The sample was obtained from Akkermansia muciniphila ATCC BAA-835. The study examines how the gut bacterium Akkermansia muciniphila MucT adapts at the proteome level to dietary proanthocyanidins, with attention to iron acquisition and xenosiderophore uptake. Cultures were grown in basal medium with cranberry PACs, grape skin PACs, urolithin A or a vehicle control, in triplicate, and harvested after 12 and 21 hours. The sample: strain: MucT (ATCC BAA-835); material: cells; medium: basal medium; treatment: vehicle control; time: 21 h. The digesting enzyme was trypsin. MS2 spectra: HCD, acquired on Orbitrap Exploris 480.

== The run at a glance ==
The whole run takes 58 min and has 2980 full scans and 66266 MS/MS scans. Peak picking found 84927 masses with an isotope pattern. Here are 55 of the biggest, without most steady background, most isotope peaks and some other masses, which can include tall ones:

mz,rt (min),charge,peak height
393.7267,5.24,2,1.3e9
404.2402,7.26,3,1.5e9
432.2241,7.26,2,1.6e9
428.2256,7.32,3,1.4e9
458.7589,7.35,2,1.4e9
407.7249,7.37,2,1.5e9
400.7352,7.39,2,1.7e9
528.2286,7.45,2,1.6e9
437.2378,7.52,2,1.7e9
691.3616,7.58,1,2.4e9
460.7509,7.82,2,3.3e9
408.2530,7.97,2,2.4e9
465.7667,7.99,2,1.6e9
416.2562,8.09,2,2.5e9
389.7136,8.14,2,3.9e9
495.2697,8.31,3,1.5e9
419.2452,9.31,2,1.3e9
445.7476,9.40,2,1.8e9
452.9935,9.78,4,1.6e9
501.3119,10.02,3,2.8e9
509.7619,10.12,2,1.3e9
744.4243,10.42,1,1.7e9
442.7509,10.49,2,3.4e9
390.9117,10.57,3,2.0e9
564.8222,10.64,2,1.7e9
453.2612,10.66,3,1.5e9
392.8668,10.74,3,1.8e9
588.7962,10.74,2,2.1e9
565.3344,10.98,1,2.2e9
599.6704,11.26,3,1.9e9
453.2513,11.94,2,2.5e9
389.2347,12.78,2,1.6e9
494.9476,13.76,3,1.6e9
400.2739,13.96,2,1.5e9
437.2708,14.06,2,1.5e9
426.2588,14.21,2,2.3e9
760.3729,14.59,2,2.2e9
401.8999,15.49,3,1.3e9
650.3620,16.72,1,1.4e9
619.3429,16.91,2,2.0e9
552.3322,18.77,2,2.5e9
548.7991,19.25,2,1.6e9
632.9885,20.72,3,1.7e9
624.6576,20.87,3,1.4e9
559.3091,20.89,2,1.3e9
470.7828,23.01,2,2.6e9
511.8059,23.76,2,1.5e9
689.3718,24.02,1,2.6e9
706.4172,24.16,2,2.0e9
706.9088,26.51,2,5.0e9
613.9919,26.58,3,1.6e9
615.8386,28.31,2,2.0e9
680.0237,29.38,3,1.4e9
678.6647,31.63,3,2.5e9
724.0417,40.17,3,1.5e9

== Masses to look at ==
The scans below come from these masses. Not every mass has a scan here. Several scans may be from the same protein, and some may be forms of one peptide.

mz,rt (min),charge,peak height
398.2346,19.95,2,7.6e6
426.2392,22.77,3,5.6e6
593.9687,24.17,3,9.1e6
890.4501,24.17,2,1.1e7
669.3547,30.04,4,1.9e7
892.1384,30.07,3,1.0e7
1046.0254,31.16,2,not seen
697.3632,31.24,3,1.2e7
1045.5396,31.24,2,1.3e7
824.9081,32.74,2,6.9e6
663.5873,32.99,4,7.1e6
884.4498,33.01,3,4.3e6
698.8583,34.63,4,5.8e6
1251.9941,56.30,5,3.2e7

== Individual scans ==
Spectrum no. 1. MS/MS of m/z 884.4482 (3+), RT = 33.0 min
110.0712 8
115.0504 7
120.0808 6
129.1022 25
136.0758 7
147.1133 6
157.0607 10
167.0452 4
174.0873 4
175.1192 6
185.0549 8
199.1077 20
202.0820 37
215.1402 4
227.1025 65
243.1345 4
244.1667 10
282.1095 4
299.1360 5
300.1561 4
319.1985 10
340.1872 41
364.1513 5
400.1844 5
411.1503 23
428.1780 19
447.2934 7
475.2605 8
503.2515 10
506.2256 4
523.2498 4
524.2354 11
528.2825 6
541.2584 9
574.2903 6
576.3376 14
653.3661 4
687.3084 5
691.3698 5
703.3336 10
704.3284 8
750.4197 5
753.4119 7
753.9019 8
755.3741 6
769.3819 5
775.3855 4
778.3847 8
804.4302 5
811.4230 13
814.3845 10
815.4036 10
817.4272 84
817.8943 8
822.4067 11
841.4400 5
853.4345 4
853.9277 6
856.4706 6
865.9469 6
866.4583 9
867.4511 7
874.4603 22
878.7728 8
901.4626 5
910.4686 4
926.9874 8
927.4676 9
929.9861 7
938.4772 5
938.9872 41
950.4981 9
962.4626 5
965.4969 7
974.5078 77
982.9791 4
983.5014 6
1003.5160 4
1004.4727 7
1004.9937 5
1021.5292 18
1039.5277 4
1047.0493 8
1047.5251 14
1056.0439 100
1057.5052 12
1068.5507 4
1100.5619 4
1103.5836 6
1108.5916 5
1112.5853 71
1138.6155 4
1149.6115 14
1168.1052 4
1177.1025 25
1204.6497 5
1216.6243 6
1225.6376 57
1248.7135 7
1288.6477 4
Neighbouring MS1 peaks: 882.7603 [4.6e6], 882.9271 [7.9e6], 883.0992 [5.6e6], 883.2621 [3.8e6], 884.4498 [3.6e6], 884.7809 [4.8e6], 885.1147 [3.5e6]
ID: SNPELYAEIEEQVKAKMDEKTAK 99%
Source protein: Protein RecA (recA, B2UPW5)
Annotation: 147.1133: y1; 319.1985: y3; 447.2934: y4; 576.3376: y5; 691.3698: y6; 822.4067: y7; 950.4981: y8; 1021.5292: y9; 1248.7135: y11; 753.4119: y13^2+; 874.4603: y15^2+; 938.9872: y16^2+; 974.5078: y17^2+; 1056.0439: y18^2+; 1112.5853: y19^2+; 1177.1025: y20^2+; 1225.6376: y21^2+; 817.4272: y21^3+; 202.0820: b2; 299.1360: b3; 428.1780: b4; 541.2584: b5; 704.3284: b6; 129.1022: y1-18; 1003.5160: y9-18; 865.9469: y15-17^2+; 929.9861: y16-18^2+; 965.4969: y17-18^2+; 1047.0493: y18-18^2+; 1047.5251: y18-17^2+; 1103.5836: y19-18^2+; 1168.1052: y20-18^2+; 1216.6243: y21-18^2+; 185.0549: b2-17; 282.1095: b3-17; 411.1503: b4-17; 523.2498: b5-18; 524.2354: b5-17; 687.3084: b6-17; 174.0873: a2; 400.1844: a4; 878.7728: prec-17^3+; 199.1077: internal PE-28; 215.1402: internal EL-28; 227.1025: internal PE; 243.1345: internal EL; 340.1872: internal PEL; 364.1513: internal YAE; 503.2515: internal PELY; 574.2903: internal PELYA; 703.3336: internal PELYAE; 136.0758: imm(Y)

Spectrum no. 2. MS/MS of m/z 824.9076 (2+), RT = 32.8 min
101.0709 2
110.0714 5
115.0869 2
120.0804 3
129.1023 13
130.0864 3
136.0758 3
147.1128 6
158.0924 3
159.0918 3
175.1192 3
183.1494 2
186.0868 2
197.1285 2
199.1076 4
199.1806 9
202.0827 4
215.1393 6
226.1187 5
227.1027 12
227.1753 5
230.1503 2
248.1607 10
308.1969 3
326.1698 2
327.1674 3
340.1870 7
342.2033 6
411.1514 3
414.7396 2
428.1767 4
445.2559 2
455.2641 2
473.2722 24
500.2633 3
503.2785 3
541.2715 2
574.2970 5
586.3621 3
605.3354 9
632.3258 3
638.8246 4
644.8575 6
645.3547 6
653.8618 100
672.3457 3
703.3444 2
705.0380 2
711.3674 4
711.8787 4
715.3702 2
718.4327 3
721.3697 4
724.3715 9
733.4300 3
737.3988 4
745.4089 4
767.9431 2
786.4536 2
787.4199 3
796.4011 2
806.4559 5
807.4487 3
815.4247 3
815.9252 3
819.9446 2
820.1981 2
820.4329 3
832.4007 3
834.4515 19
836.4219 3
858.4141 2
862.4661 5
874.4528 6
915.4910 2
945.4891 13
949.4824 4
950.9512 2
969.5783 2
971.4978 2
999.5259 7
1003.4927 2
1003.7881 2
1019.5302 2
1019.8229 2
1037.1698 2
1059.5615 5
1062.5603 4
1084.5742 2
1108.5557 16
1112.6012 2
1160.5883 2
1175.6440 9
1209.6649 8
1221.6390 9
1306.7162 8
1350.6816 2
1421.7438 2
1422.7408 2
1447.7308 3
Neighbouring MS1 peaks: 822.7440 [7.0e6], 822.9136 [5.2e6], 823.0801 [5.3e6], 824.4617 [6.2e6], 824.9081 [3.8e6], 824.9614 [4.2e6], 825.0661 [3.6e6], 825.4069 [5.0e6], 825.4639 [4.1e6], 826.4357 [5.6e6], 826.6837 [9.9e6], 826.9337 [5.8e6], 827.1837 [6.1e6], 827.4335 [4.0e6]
Compared with scan 1, the neutral mass is about 1002.52 Da lighter. Shared peaks include that scan's b2, b4 and y1. Shifted by that mass, divided by the ion's charge: that scan's y21^2+ to 724.3715 (y12^2+ here).
ID: SNPELYAEIEEQVK 99%
Source protein: Protein RecA (recA, B2UPW5)
Annotation: 147.1128: y1; 503.2785: y4; 632.3258: y5; 745.4089: y6; 874.4528: y7; 945.4891: y8; 1108.5557: y9; 1221.6390: y10; 1350.6816: y11; 1447.7308: y12; 724.3715: y12^2+; 202.0827: b2; 428.1767: b4; 129.1023: y1-18; 130.0864: y1-17; 715.3702: y12-18^2+; 411.1514: b4-17; 101.0709: imm(Q); 136.0758: imm(Y)
Probably mixed in: LLDPPLHEFLPQTK [z=2] - 227.1753: b2; 248.1607: y2; 342.2033: b3; 473.2722: y4; 733.4300: y6; 786.4536: b7; 862.4661: y7; 915.4910: b8; 999.5259: y8; 1062.5603: b9; 1175.6440: b10; 1209.6649: y10; 1306.7162: y11; 1421.7438: y12

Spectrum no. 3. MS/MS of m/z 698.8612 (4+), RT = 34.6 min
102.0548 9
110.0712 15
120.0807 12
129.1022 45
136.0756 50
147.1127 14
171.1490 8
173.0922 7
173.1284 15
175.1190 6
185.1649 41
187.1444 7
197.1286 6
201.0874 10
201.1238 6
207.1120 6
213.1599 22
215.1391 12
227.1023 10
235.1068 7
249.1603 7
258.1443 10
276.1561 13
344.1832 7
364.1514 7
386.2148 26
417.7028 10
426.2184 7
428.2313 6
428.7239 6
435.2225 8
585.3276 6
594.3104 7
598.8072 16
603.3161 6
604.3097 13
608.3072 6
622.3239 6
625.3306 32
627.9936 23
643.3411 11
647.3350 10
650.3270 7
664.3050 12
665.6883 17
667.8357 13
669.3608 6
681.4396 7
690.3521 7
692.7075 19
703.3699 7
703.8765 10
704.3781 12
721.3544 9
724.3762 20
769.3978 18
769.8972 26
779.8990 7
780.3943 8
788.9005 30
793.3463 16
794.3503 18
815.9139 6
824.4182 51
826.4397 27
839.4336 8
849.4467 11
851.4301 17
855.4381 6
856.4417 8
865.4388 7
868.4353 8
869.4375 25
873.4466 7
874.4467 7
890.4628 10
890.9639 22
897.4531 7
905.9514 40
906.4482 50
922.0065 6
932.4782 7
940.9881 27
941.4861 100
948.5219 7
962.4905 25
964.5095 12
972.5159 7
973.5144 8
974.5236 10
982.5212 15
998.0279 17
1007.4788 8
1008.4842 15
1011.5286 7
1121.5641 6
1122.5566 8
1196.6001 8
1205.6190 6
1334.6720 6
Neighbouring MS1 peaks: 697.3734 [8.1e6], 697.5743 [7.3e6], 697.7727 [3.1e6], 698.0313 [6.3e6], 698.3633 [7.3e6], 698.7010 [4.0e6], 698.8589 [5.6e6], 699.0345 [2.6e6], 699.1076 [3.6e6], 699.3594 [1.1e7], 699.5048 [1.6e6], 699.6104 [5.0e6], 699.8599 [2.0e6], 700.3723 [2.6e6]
ID: EALKSNPELYAEIEEQVKAKMDEK 99%
Source protein: Protein RecA (recA, B2UPW5)
Annotation: 147.1127: y1; 276.1561: y2; 650.3270: y5; 721.3544: y6; 849.4467: y7; 948.5219: y8; 1205.6190: y10; 603.3161: y10^2+; 1334.6720: y11; 667.8357: y11^2+; 724.3762: y12^2+; 788.9005: y13^2+; 824.4182: y14^2+; 905.9514: y15^2+; 604.3097: y15^3+; 962.4905: y16^2+; 201.0874: b2; 643.3411: b6; 869.4375: b8; 435.2225: b8^2+; 982.5212: b9; 129.1022: y1-18; 258.1443: y2-18; 594.3104: y10-18^2+; 779.8990: y13-18^2+; 780.3943: y13-17^2+; 815.9139: y14-17^2+; 625.3306: b6-18; 851.4301: b8-18; 426.2184: b8-18^2+; 964.5095: b9-18; 102.0548: a1; 173.0922: a2; 364.1514: internal YAE; 136.0756: imm(Y); 906.4482: y15^2+ 13C
Probably mixed in: NKFDVPATVLTIEYDPNR [z=3] - 175.1190: y1; 386.2148: y3; 664.3050: y5; 793.3463: y6; 873.4466: b8; 972.5159: b9; 1007.4788: y8

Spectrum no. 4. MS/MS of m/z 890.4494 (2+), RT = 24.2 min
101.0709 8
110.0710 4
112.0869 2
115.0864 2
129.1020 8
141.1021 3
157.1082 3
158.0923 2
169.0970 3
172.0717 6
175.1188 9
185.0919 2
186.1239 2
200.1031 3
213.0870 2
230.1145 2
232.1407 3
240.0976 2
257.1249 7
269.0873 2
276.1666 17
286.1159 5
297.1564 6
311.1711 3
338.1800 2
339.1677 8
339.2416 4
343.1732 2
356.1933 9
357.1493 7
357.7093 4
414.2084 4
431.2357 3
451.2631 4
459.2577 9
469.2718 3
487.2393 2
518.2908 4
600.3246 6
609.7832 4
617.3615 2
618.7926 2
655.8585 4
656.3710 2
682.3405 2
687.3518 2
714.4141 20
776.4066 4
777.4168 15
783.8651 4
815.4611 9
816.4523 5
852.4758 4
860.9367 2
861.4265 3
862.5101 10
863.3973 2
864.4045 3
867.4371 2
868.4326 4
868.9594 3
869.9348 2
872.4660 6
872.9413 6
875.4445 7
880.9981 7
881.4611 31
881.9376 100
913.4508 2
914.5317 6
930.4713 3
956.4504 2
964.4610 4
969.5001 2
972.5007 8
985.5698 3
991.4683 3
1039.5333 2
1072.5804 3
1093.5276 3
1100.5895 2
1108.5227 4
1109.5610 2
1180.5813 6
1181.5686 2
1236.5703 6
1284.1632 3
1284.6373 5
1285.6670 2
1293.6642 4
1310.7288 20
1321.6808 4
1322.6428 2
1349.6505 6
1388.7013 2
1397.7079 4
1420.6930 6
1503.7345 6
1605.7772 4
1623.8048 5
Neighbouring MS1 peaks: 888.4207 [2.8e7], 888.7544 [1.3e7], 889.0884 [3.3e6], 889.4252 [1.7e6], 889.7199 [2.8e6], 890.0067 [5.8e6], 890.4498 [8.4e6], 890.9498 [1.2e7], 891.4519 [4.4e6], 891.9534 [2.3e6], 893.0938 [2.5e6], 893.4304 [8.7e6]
ID: RGSWISYNGSQIAQGR 99%
Source protein: Protein RecA (recA, B2UPW5)
Annotation: 175.1188: y1; 232.1407: y2; 431.2357: y4; 930.4713: y9; 1093.5276: y10; 1180.5813: y11; 1293.6642: y12; 1623.8048: y15; 487.2393: b4; 600.3246: b5; 687.3518: b6; 964.4610: b8; 1108.5227: b10; 1236.5703: b11; 618.7926: b11^2+; 1349.6505: b12; 1420.6930: b13; 1605.7772: b15; 157.1082: y1-18; 158.0923: y1-17; 343.1732: y3-17; 414.2084: y4-17; 913.4508: y9-17; 609.7832: b11-18^2+; 881.9376: prec-17^2+; 257.1249: internal AQG; 101.0709: imm(Q); 112.0869: imm(R-17)

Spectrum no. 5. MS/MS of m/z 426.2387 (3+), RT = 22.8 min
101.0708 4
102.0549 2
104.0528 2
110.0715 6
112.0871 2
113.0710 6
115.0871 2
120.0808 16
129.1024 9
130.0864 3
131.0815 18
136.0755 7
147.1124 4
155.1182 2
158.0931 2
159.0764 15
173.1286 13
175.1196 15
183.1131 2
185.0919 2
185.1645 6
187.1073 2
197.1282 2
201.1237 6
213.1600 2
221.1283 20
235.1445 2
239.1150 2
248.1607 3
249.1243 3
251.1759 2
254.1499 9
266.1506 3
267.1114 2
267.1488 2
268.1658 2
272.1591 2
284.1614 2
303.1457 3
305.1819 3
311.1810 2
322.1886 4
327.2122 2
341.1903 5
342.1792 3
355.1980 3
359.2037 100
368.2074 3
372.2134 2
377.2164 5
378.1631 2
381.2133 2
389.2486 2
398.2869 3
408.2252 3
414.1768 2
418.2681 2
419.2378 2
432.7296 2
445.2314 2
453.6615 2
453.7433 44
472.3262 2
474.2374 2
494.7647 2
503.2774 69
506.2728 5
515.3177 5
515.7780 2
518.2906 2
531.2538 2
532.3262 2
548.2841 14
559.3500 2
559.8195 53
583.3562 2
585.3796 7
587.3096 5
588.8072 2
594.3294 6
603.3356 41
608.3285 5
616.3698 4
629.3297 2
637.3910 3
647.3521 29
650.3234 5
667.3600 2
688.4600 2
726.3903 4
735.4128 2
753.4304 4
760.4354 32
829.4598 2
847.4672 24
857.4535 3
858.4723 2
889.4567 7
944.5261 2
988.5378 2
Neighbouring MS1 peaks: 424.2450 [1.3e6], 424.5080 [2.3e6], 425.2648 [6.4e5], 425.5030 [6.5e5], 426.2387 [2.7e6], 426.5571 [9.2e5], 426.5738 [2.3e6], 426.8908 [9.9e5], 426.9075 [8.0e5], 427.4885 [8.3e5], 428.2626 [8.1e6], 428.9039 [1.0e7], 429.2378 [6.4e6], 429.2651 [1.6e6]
ID: ASLVYRLDPSR 99%
Source protein: Band 7 protein (Amuc_1175, B2URB5)
Annotation: 175.1196: y1; 359.2037: y3; 587.3096: y5; 372.2134: y6^2+; 453.7433: y7^2+; 503.2774: y8^2+; 559.8195: y9^2+; 603.3356: y10^2+; 159.0764: b2; 272.1591: b3; 158.0931: y1-17; 341.1903: y3-18; 342.1792: y3-17; 726.3903: y6-17; 889.4567: y7-17; 445.2314: y7-17^2+; 494.7647: y8-17^2+; 594.3294: y10-18^2+; 254.1499: b3-18; 131.0815: a2; 173.1286: internal SL-28; 183.1131: internal SL-18; 185.0919: internal PS; 185.1645: internal LV-28; 201.1237: internal SL; 213.1600: internal LV; 419.2378: internal VYR; 532.3262: internal LVYR; 548.2841: internal YRLD; 112.0871: imm(R-17); 136.0755: imm(Y)
Probably mixed in: TFFEHTPIGTK [z=3] - 147.1124: y1; 248.1607: y2; 249.1243: b2; 305.1819: y3; 418.2681: y4; 515.3177: y5; 616.3698: y6; 753.4304: y7

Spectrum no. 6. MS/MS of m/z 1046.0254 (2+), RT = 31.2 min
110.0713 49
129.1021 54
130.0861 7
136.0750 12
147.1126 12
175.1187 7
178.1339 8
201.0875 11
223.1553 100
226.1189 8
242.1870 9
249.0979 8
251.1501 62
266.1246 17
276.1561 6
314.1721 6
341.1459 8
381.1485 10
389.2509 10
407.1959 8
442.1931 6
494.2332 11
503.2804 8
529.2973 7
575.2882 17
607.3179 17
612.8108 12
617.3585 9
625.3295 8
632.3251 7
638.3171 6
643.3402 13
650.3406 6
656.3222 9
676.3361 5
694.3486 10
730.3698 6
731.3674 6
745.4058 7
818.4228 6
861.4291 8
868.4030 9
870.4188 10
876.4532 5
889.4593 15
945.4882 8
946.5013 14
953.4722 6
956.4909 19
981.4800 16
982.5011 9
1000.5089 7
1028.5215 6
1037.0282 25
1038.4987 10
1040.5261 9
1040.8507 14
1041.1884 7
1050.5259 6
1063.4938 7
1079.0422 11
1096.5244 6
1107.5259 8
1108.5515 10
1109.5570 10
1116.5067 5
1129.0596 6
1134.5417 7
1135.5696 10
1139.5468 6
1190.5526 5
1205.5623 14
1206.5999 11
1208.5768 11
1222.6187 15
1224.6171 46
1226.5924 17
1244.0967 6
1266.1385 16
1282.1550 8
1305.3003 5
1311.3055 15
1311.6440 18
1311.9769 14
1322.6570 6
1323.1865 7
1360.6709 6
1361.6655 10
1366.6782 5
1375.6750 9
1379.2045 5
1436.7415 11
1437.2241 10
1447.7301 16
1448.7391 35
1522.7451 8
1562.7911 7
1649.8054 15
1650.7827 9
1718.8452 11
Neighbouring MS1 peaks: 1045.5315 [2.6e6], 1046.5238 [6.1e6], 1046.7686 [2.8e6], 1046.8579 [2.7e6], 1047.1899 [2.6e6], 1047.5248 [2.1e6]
ID: unidentified

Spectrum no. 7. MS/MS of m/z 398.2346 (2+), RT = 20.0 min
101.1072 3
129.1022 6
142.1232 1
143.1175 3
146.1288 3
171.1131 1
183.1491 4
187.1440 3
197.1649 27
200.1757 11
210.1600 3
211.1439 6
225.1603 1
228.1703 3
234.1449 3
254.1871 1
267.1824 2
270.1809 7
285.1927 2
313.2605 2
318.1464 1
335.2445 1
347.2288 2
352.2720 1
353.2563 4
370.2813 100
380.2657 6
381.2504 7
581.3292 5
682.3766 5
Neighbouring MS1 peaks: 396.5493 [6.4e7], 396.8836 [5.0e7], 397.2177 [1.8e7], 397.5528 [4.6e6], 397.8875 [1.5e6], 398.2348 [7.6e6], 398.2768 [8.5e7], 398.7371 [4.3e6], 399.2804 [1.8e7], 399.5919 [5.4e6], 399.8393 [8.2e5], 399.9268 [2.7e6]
ID: LTSFISK 90%
Source protein: Protein RecA (recA, B2UPW5)
Annotation: 234.1449: y2; 347.2288: y3; 581.3292: y5; 682.3766: y6; 129.1022: y1-18; 187.1440: a2; 101.1072: imm(K)

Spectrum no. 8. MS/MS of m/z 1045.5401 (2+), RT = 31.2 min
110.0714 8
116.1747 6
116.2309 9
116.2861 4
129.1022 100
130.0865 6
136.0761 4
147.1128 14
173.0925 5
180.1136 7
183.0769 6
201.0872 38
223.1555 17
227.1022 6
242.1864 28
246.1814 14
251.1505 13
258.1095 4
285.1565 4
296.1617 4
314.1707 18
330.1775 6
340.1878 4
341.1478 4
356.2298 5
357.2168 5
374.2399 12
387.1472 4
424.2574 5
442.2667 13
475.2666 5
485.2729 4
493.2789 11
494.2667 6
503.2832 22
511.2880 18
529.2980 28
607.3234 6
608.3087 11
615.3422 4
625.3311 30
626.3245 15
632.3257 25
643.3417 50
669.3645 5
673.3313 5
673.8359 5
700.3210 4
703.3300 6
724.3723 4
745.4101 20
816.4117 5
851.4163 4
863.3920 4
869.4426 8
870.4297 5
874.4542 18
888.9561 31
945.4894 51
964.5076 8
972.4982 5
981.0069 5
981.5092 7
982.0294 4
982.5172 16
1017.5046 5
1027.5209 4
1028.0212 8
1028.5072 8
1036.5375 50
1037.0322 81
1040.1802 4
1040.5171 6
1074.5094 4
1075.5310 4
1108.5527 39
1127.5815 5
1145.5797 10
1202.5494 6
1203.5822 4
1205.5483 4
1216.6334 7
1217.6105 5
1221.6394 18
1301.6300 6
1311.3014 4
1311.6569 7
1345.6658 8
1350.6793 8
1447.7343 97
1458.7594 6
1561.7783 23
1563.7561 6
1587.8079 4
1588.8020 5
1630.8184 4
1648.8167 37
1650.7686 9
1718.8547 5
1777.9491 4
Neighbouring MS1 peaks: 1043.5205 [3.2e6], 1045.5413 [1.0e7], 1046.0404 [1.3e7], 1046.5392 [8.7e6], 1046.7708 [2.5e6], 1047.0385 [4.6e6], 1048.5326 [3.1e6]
Relative to scan 2, this peptide measures about 441.26 Da heavier. The peaks in common include that scan's y6, y7, y8, y9, y10, y11, y12 and y12^2+. Shifted by that mass: scan 2's b2 to 643.3417 (b6 here), b4 to 869.4426 (b8 here).
ID: EALKSNPELYAEIEEQVK 99%
Source protein: Protein RecA (recA, B2UPW5)
Annotation: 147.1128: y1; 246.1814: y2; 374.2399: y3; 503.2832: y4; 632.3257: y5; 745.4101: y6; 874.4542: y7; 945.4894: y8; 1108.5527: y9; 1221.6394: y10; 1350.6793: y11; 1447.7343: y12; 724.3723: y12^2+; 1561.7783: y13; 1648.8167: y14; 888.9561: y15^2+; 201.0872: b2; 314.1707: b3; 442.2667: b4; 529.2980: b5; 643.3417: b6; 869.4426: b8; 982.5172: b9; 1145.5797: b10; 1216.6334: b11; 1345.6658: b12; 673.3313: b12^2+; 1458.7594: b13; 129.1022: y1-18; 130.0865: y1-17; 356.2298: y3-18; 357.2168: y3-17; 485.2729: y4-18; 183.0769: b2-18; 296.1617: b3-18; 424.2574: b4-18; 511.2880: b5-18; 625.3311: b6-18; 964.5076: b9-18; 1127.5815: b10-18; 173.0925: a2; 1036.5375: prec-18^2+; 1037.0322: prec-17^2+; 227.1022: internal PE; 242.1864: internal LK; 258.1095: internal EQ; 330.1775: internal KSN; 340.1878: internal PEL; 341.1478: internal NPE; 703.3300: internal PELYAE; 136.0761: imm(Y); 673.8359: b12^2+ 13C

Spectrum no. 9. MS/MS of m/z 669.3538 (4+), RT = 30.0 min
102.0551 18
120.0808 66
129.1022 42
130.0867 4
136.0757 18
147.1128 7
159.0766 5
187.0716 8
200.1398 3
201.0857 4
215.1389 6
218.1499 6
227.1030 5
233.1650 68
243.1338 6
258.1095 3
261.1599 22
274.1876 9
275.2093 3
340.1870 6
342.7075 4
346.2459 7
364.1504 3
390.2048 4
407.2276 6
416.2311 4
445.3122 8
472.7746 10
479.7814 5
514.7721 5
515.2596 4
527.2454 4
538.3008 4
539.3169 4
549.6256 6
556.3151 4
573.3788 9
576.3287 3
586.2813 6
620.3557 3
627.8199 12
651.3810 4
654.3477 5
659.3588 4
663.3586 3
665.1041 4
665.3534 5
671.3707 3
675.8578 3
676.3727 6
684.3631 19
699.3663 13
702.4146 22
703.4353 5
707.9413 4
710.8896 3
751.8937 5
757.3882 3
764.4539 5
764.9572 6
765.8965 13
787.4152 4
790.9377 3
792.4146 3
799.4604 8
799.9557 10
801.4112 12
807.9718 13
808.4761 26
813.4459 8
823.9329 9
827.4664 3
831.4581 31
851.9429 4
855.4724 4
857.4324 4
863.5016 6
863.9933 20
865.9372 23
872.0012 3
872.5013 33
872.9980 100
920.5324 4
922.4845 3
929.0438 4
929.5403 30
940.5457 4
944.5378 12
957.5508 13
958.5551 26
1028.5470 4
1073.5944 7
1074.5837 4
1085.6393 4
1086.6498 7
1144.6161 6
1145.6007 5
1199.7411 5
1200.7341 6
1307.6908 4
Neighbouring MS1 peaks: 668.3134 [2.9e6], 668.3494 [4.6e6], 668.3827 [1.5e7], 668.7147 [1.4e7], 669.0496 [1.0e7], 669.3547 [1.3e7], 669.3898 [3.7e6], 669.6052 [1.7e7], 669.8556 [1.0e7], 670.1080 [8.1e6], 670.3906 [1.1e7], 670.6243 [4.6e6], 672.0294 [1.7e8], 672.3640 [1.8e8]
ID: DAAKEALKSNPELYAEIEEQVKAK 99%
Source protein: Protein RecA (recA, B2UPW5)
Annotation: 147.1128: y1; 218.1499: y2; 346.2459: y3; 445.3122: y4; 573.3788: y5; 702.4146: y6; 831.4581: y7; 416.2311: y7^2+; 944.5378: y8; 472.7746: y8^2+; 1073.5944: y9; 1144.6161: y10; 1307.6908: y11; 654.3477: y11^2+; 710.8896: y12^2+; 823.9329: y14^2+; 549.6256: y14^3+; 659.3588: y17^3+; 187.0716: b2; 258.1095: b3; 586.2813: b6; 699.3663: b7; 827.4664: b8; 1028.5470: b10; 514.7721: b10^2+; 627.8199: b12^2+; 684.3631: b13^2+; 765.8965: b14^2+; 801.4112: b15^2+; 865.9372: b16^2+; 922.4845: b17^2+; 129.1022: y1-18; 130.0867: y1-17; 200.1398: y2-18; 342.7075: y6-18^2+; 813.4459: y7-18; 407.2276: y7-18^2+; 675.8578: b13-17^2+; 757.3882: b14-17^2+; 792.4146: b15-18^2+; 857.4324: b16-17^2+; 159.0766: a2; 671.3707: a7; 665.1041: prec-17^4+; 340.1870: internal PEL; 364.1504: internal YAE; 102.0551: imm(E); 136.0757: imm(Y); 665.3534: prec-17^4+ 13C

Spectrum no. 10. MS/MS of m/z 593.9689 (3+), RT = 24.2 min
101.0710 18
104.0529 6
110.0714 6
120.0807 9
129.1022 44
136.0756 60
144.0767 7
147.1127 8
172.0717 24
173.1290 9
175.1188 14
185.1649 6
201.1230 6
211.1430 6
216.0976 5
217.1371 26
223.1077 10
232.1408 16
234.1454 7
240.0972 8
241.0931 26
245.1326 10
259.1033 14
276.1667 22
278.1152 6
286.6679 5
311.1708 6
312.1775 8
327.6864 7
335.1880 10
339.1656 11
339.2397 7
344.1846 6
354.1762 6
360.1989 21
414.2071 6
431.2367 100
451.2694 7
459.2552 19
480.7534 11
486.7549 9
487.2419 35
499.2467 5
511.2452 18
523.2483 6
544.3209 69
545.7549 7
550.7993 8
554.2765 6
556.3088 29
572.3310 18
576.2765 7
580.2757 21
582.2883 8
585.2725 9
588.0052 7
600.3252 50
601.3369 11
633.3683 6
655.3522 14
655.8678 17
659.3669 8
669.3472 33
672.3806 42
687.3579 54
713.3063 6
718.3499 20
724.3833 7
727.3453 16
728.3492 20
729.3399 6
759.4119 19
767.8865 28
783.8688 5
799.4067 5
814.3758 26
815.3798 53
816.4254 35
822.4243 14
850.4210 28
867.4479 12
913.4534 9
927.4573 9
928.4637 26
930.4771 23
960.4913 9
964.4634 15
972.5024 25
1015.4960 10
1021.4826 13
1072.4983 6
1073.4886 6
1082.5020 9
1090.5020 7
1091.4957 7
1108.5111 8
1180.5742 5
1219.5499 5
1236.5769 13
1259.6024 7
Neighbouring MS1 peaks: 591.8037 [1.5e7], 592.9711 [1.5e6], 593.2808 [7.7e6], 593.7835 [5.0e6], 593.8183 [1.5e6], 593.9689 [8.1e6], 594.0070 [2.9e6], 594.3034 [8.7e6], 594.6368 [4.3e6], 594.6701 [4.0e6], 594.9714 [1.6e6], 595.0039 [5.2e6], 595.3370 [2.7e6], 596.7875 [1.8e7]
The same neutral mass as scan 4, at another charge and at about the same time. The peaks in common include that scan's b8, b10, b11, y1, y2, y4, y9 and y11.
ID: RGSWISYNGSQIAQGR 99%
Source protein: Protein RecA (recA, B2UPW5)
Annotation: 175.1188: y1; 232.1408: y2; 360.1989: y3; 431.2367: y4; 544.3209: y5; 672.3806: y6; 759.4119: y7; 816.4254: y8; 930.4771: y9; 1180.5742: y11; 487.2419: b4; 600.3252: b5; 687.3579: b6; 344.1846: b6^2+; 850.4210: b7; 964.4634: b8; 1021.4826: b9; 511.2452: b9^2+; 1108.5111: b10; 1236.5769: b11; 414.2071: y4-17; 655.3522: y6-17; 799.4067: y8-17; 913.4534: y9-17; 669.3472: b6-18; 1090.5020: b10-18; 1091.4957: b10-17; 545.7549: b10-18^2+; 1219.5499: b11-17; 572.3310: a5; 659.3669: a6; 822.4243: a7; 173.1290: internal IS-28; 201.1230: internal IS; 216.0976: internal SQ; 278.1152: internal YN; 101.0710: imm(Q); 136.0756: imm(Y)
Probably mixed in: NGSLSFGGMTSK [z=2] - 147.1127: y1; 172.0717: b2; 234.1454: y2; 259.1033: b3; 580.2757: y6; 727.3453: y7; 814.3758: y8; 927.4573: y9

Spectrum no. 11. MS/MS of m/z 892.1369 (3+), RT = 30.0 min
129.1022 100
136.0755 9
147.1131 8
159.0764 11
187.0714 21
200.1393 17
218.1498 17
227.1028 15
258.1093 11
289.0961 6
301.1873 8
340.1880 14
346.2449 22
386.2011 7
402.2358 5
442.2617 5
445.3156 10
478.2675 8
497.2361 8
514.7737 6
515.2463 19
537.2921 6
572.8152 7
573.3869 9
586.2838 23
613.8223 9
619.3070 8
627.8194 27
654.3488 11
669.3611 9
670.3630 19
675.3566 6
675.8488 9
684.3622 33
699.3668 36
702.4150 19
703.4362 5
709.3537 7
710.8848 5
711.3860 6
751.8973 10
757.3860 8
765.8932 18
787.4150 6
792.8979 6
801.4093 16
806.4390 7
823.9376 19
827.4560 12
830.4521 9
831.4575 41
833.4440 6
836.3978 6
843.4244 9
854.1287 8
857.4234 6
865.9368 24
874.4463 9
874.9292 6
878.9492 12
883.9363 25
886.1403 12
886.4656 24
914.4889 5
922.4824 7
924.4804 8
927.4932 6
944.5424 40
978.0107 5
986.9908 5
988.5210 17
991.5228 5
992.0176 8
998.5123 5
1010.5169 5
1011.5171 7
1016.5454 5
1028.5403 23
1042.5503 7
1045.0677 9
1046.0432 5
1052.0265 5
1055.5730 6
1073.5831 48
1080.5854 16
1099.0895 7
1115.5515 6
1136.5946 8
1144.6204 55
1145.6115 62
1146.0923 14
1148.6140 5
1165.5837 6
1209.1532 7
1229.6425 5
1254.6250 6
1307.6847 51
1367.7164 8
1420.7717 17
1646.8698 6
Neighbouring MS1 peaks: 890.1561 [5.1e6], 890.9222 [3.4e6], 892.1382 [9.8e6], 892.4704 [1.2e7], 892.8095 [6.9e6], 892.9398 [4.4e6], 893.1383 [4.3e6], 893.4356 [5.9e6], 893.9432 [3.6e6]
Same neutral mass as scan 9, in a different charge state and at about the same time. Shared peaks include scan 9's y7, y8, y9, y10, y11, y11^2+, y12^2+ and y14^2+.
ID: DAAKEALKSNPELYAEIEEQVKAK 99%
Source protein: Protein RecA (recA, B2UPW5)
Annotation: 147.1131: y1; 218.1498: y2; 346.2449: y3; 445.3156: y4; 702.4150: y6; 831.4575: y7; 944.5424: y8; 1073.5831: y9; 537.2921: y9^2+; 1144.6204: y10; 572.8152: y10^2+; 1307.6847: y11; 654.3488: y11^2+; 1420.7717: y12; 710.8848: y12^2+; 1646.8698: y14; 823.9376: y14^2+; 924.4804: y16^2+; 988.5210: y17^2+; 1045.0677: y18^2+; 1080.5854: y19^2+; 1209.1532: y21^2+; 806.4390: y21^3+; 187.0714: b2; 258.1093: b3; 386.2011: b4; 515.2463: b5; 586.2838: b6; 699.3668: b7; 827.4560: b8; 914.4889: b9; 1028.5403: b10; 514.7737: b10^2+; 1254.6250: b12; 627.8194: b12^2+; 1367.7164: b13; 684.3622: b13^2+; 765.8932: b14^2+; 801.4093: b15^2+; 865.9368: b16^2+; 922.4824: b17^2+; 986.9908: b18^2+; 1115.5515: b20^2+; 129.1022: y1-18; 200.1393: y2-18; 1055.5730: y9-18; 1136.5946: y20-17^2+; 497.2361: b5-18; 1010.5169: b10-18; 1011.5171: b10-17; 619.3070: b12-17^2+; 675.3566: b13-18^2+; 675.8488: b13-17^2+; 757.3860: b14-17^2+; 792.8979: b15-17^2+; 857.4234: b16-17^2+; 159.0764: a2; 886.1403: prec-18^3+; 886.4656: prec-17^3+; 227.1028: internal PE; 340.1880: internal PEL; 136.0755: imm(Y); 711.3860: y12^2+ 13C

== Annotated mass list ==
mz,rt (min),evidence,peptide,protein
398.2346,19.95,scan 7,LTSFISK,recA
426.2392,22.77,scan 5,ASLVYRLDPSR,Band 7 protein (B2URB5)
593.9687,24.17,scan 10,RGSWISYNGSQIAQGR,recA
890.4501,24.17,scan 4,RGSWISYNGSQIAQGR,recA
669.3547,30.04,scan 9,DAAKEALKSNPELYAEIEEQVKAK,recA
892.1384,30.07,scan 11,DAAKEALKSNPELYAEIEEQVKAK,recA
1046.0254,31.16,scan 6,unassigned,-
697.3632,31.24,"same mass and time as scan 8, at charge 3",EALKSNPELYAEIEEQVK,recA
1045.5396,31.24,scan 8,EALKSNPELYAEIEEQVK,recA
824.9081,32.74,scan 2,SNPELYAEIEEQVK,recA
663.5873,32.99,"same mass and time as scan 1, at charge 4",SNPELYAEIEEQVKAKMDEKTAK,recA
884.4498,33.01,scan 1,SNPELYAEIEEQVKAKMDEKTAK,recA
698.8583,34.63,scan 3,EALKSNPELYAEIEEQVKAKMDEK,recA
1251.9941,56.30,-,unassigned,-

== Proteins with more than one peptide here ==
- Scans 1, 2, 3, 4, 7, 8, 9, 10 and 11: 7 peptides of Protein RecA (recA, B2UPW5). These scans cover residues 190-196 and 300-346 of its 346 residues.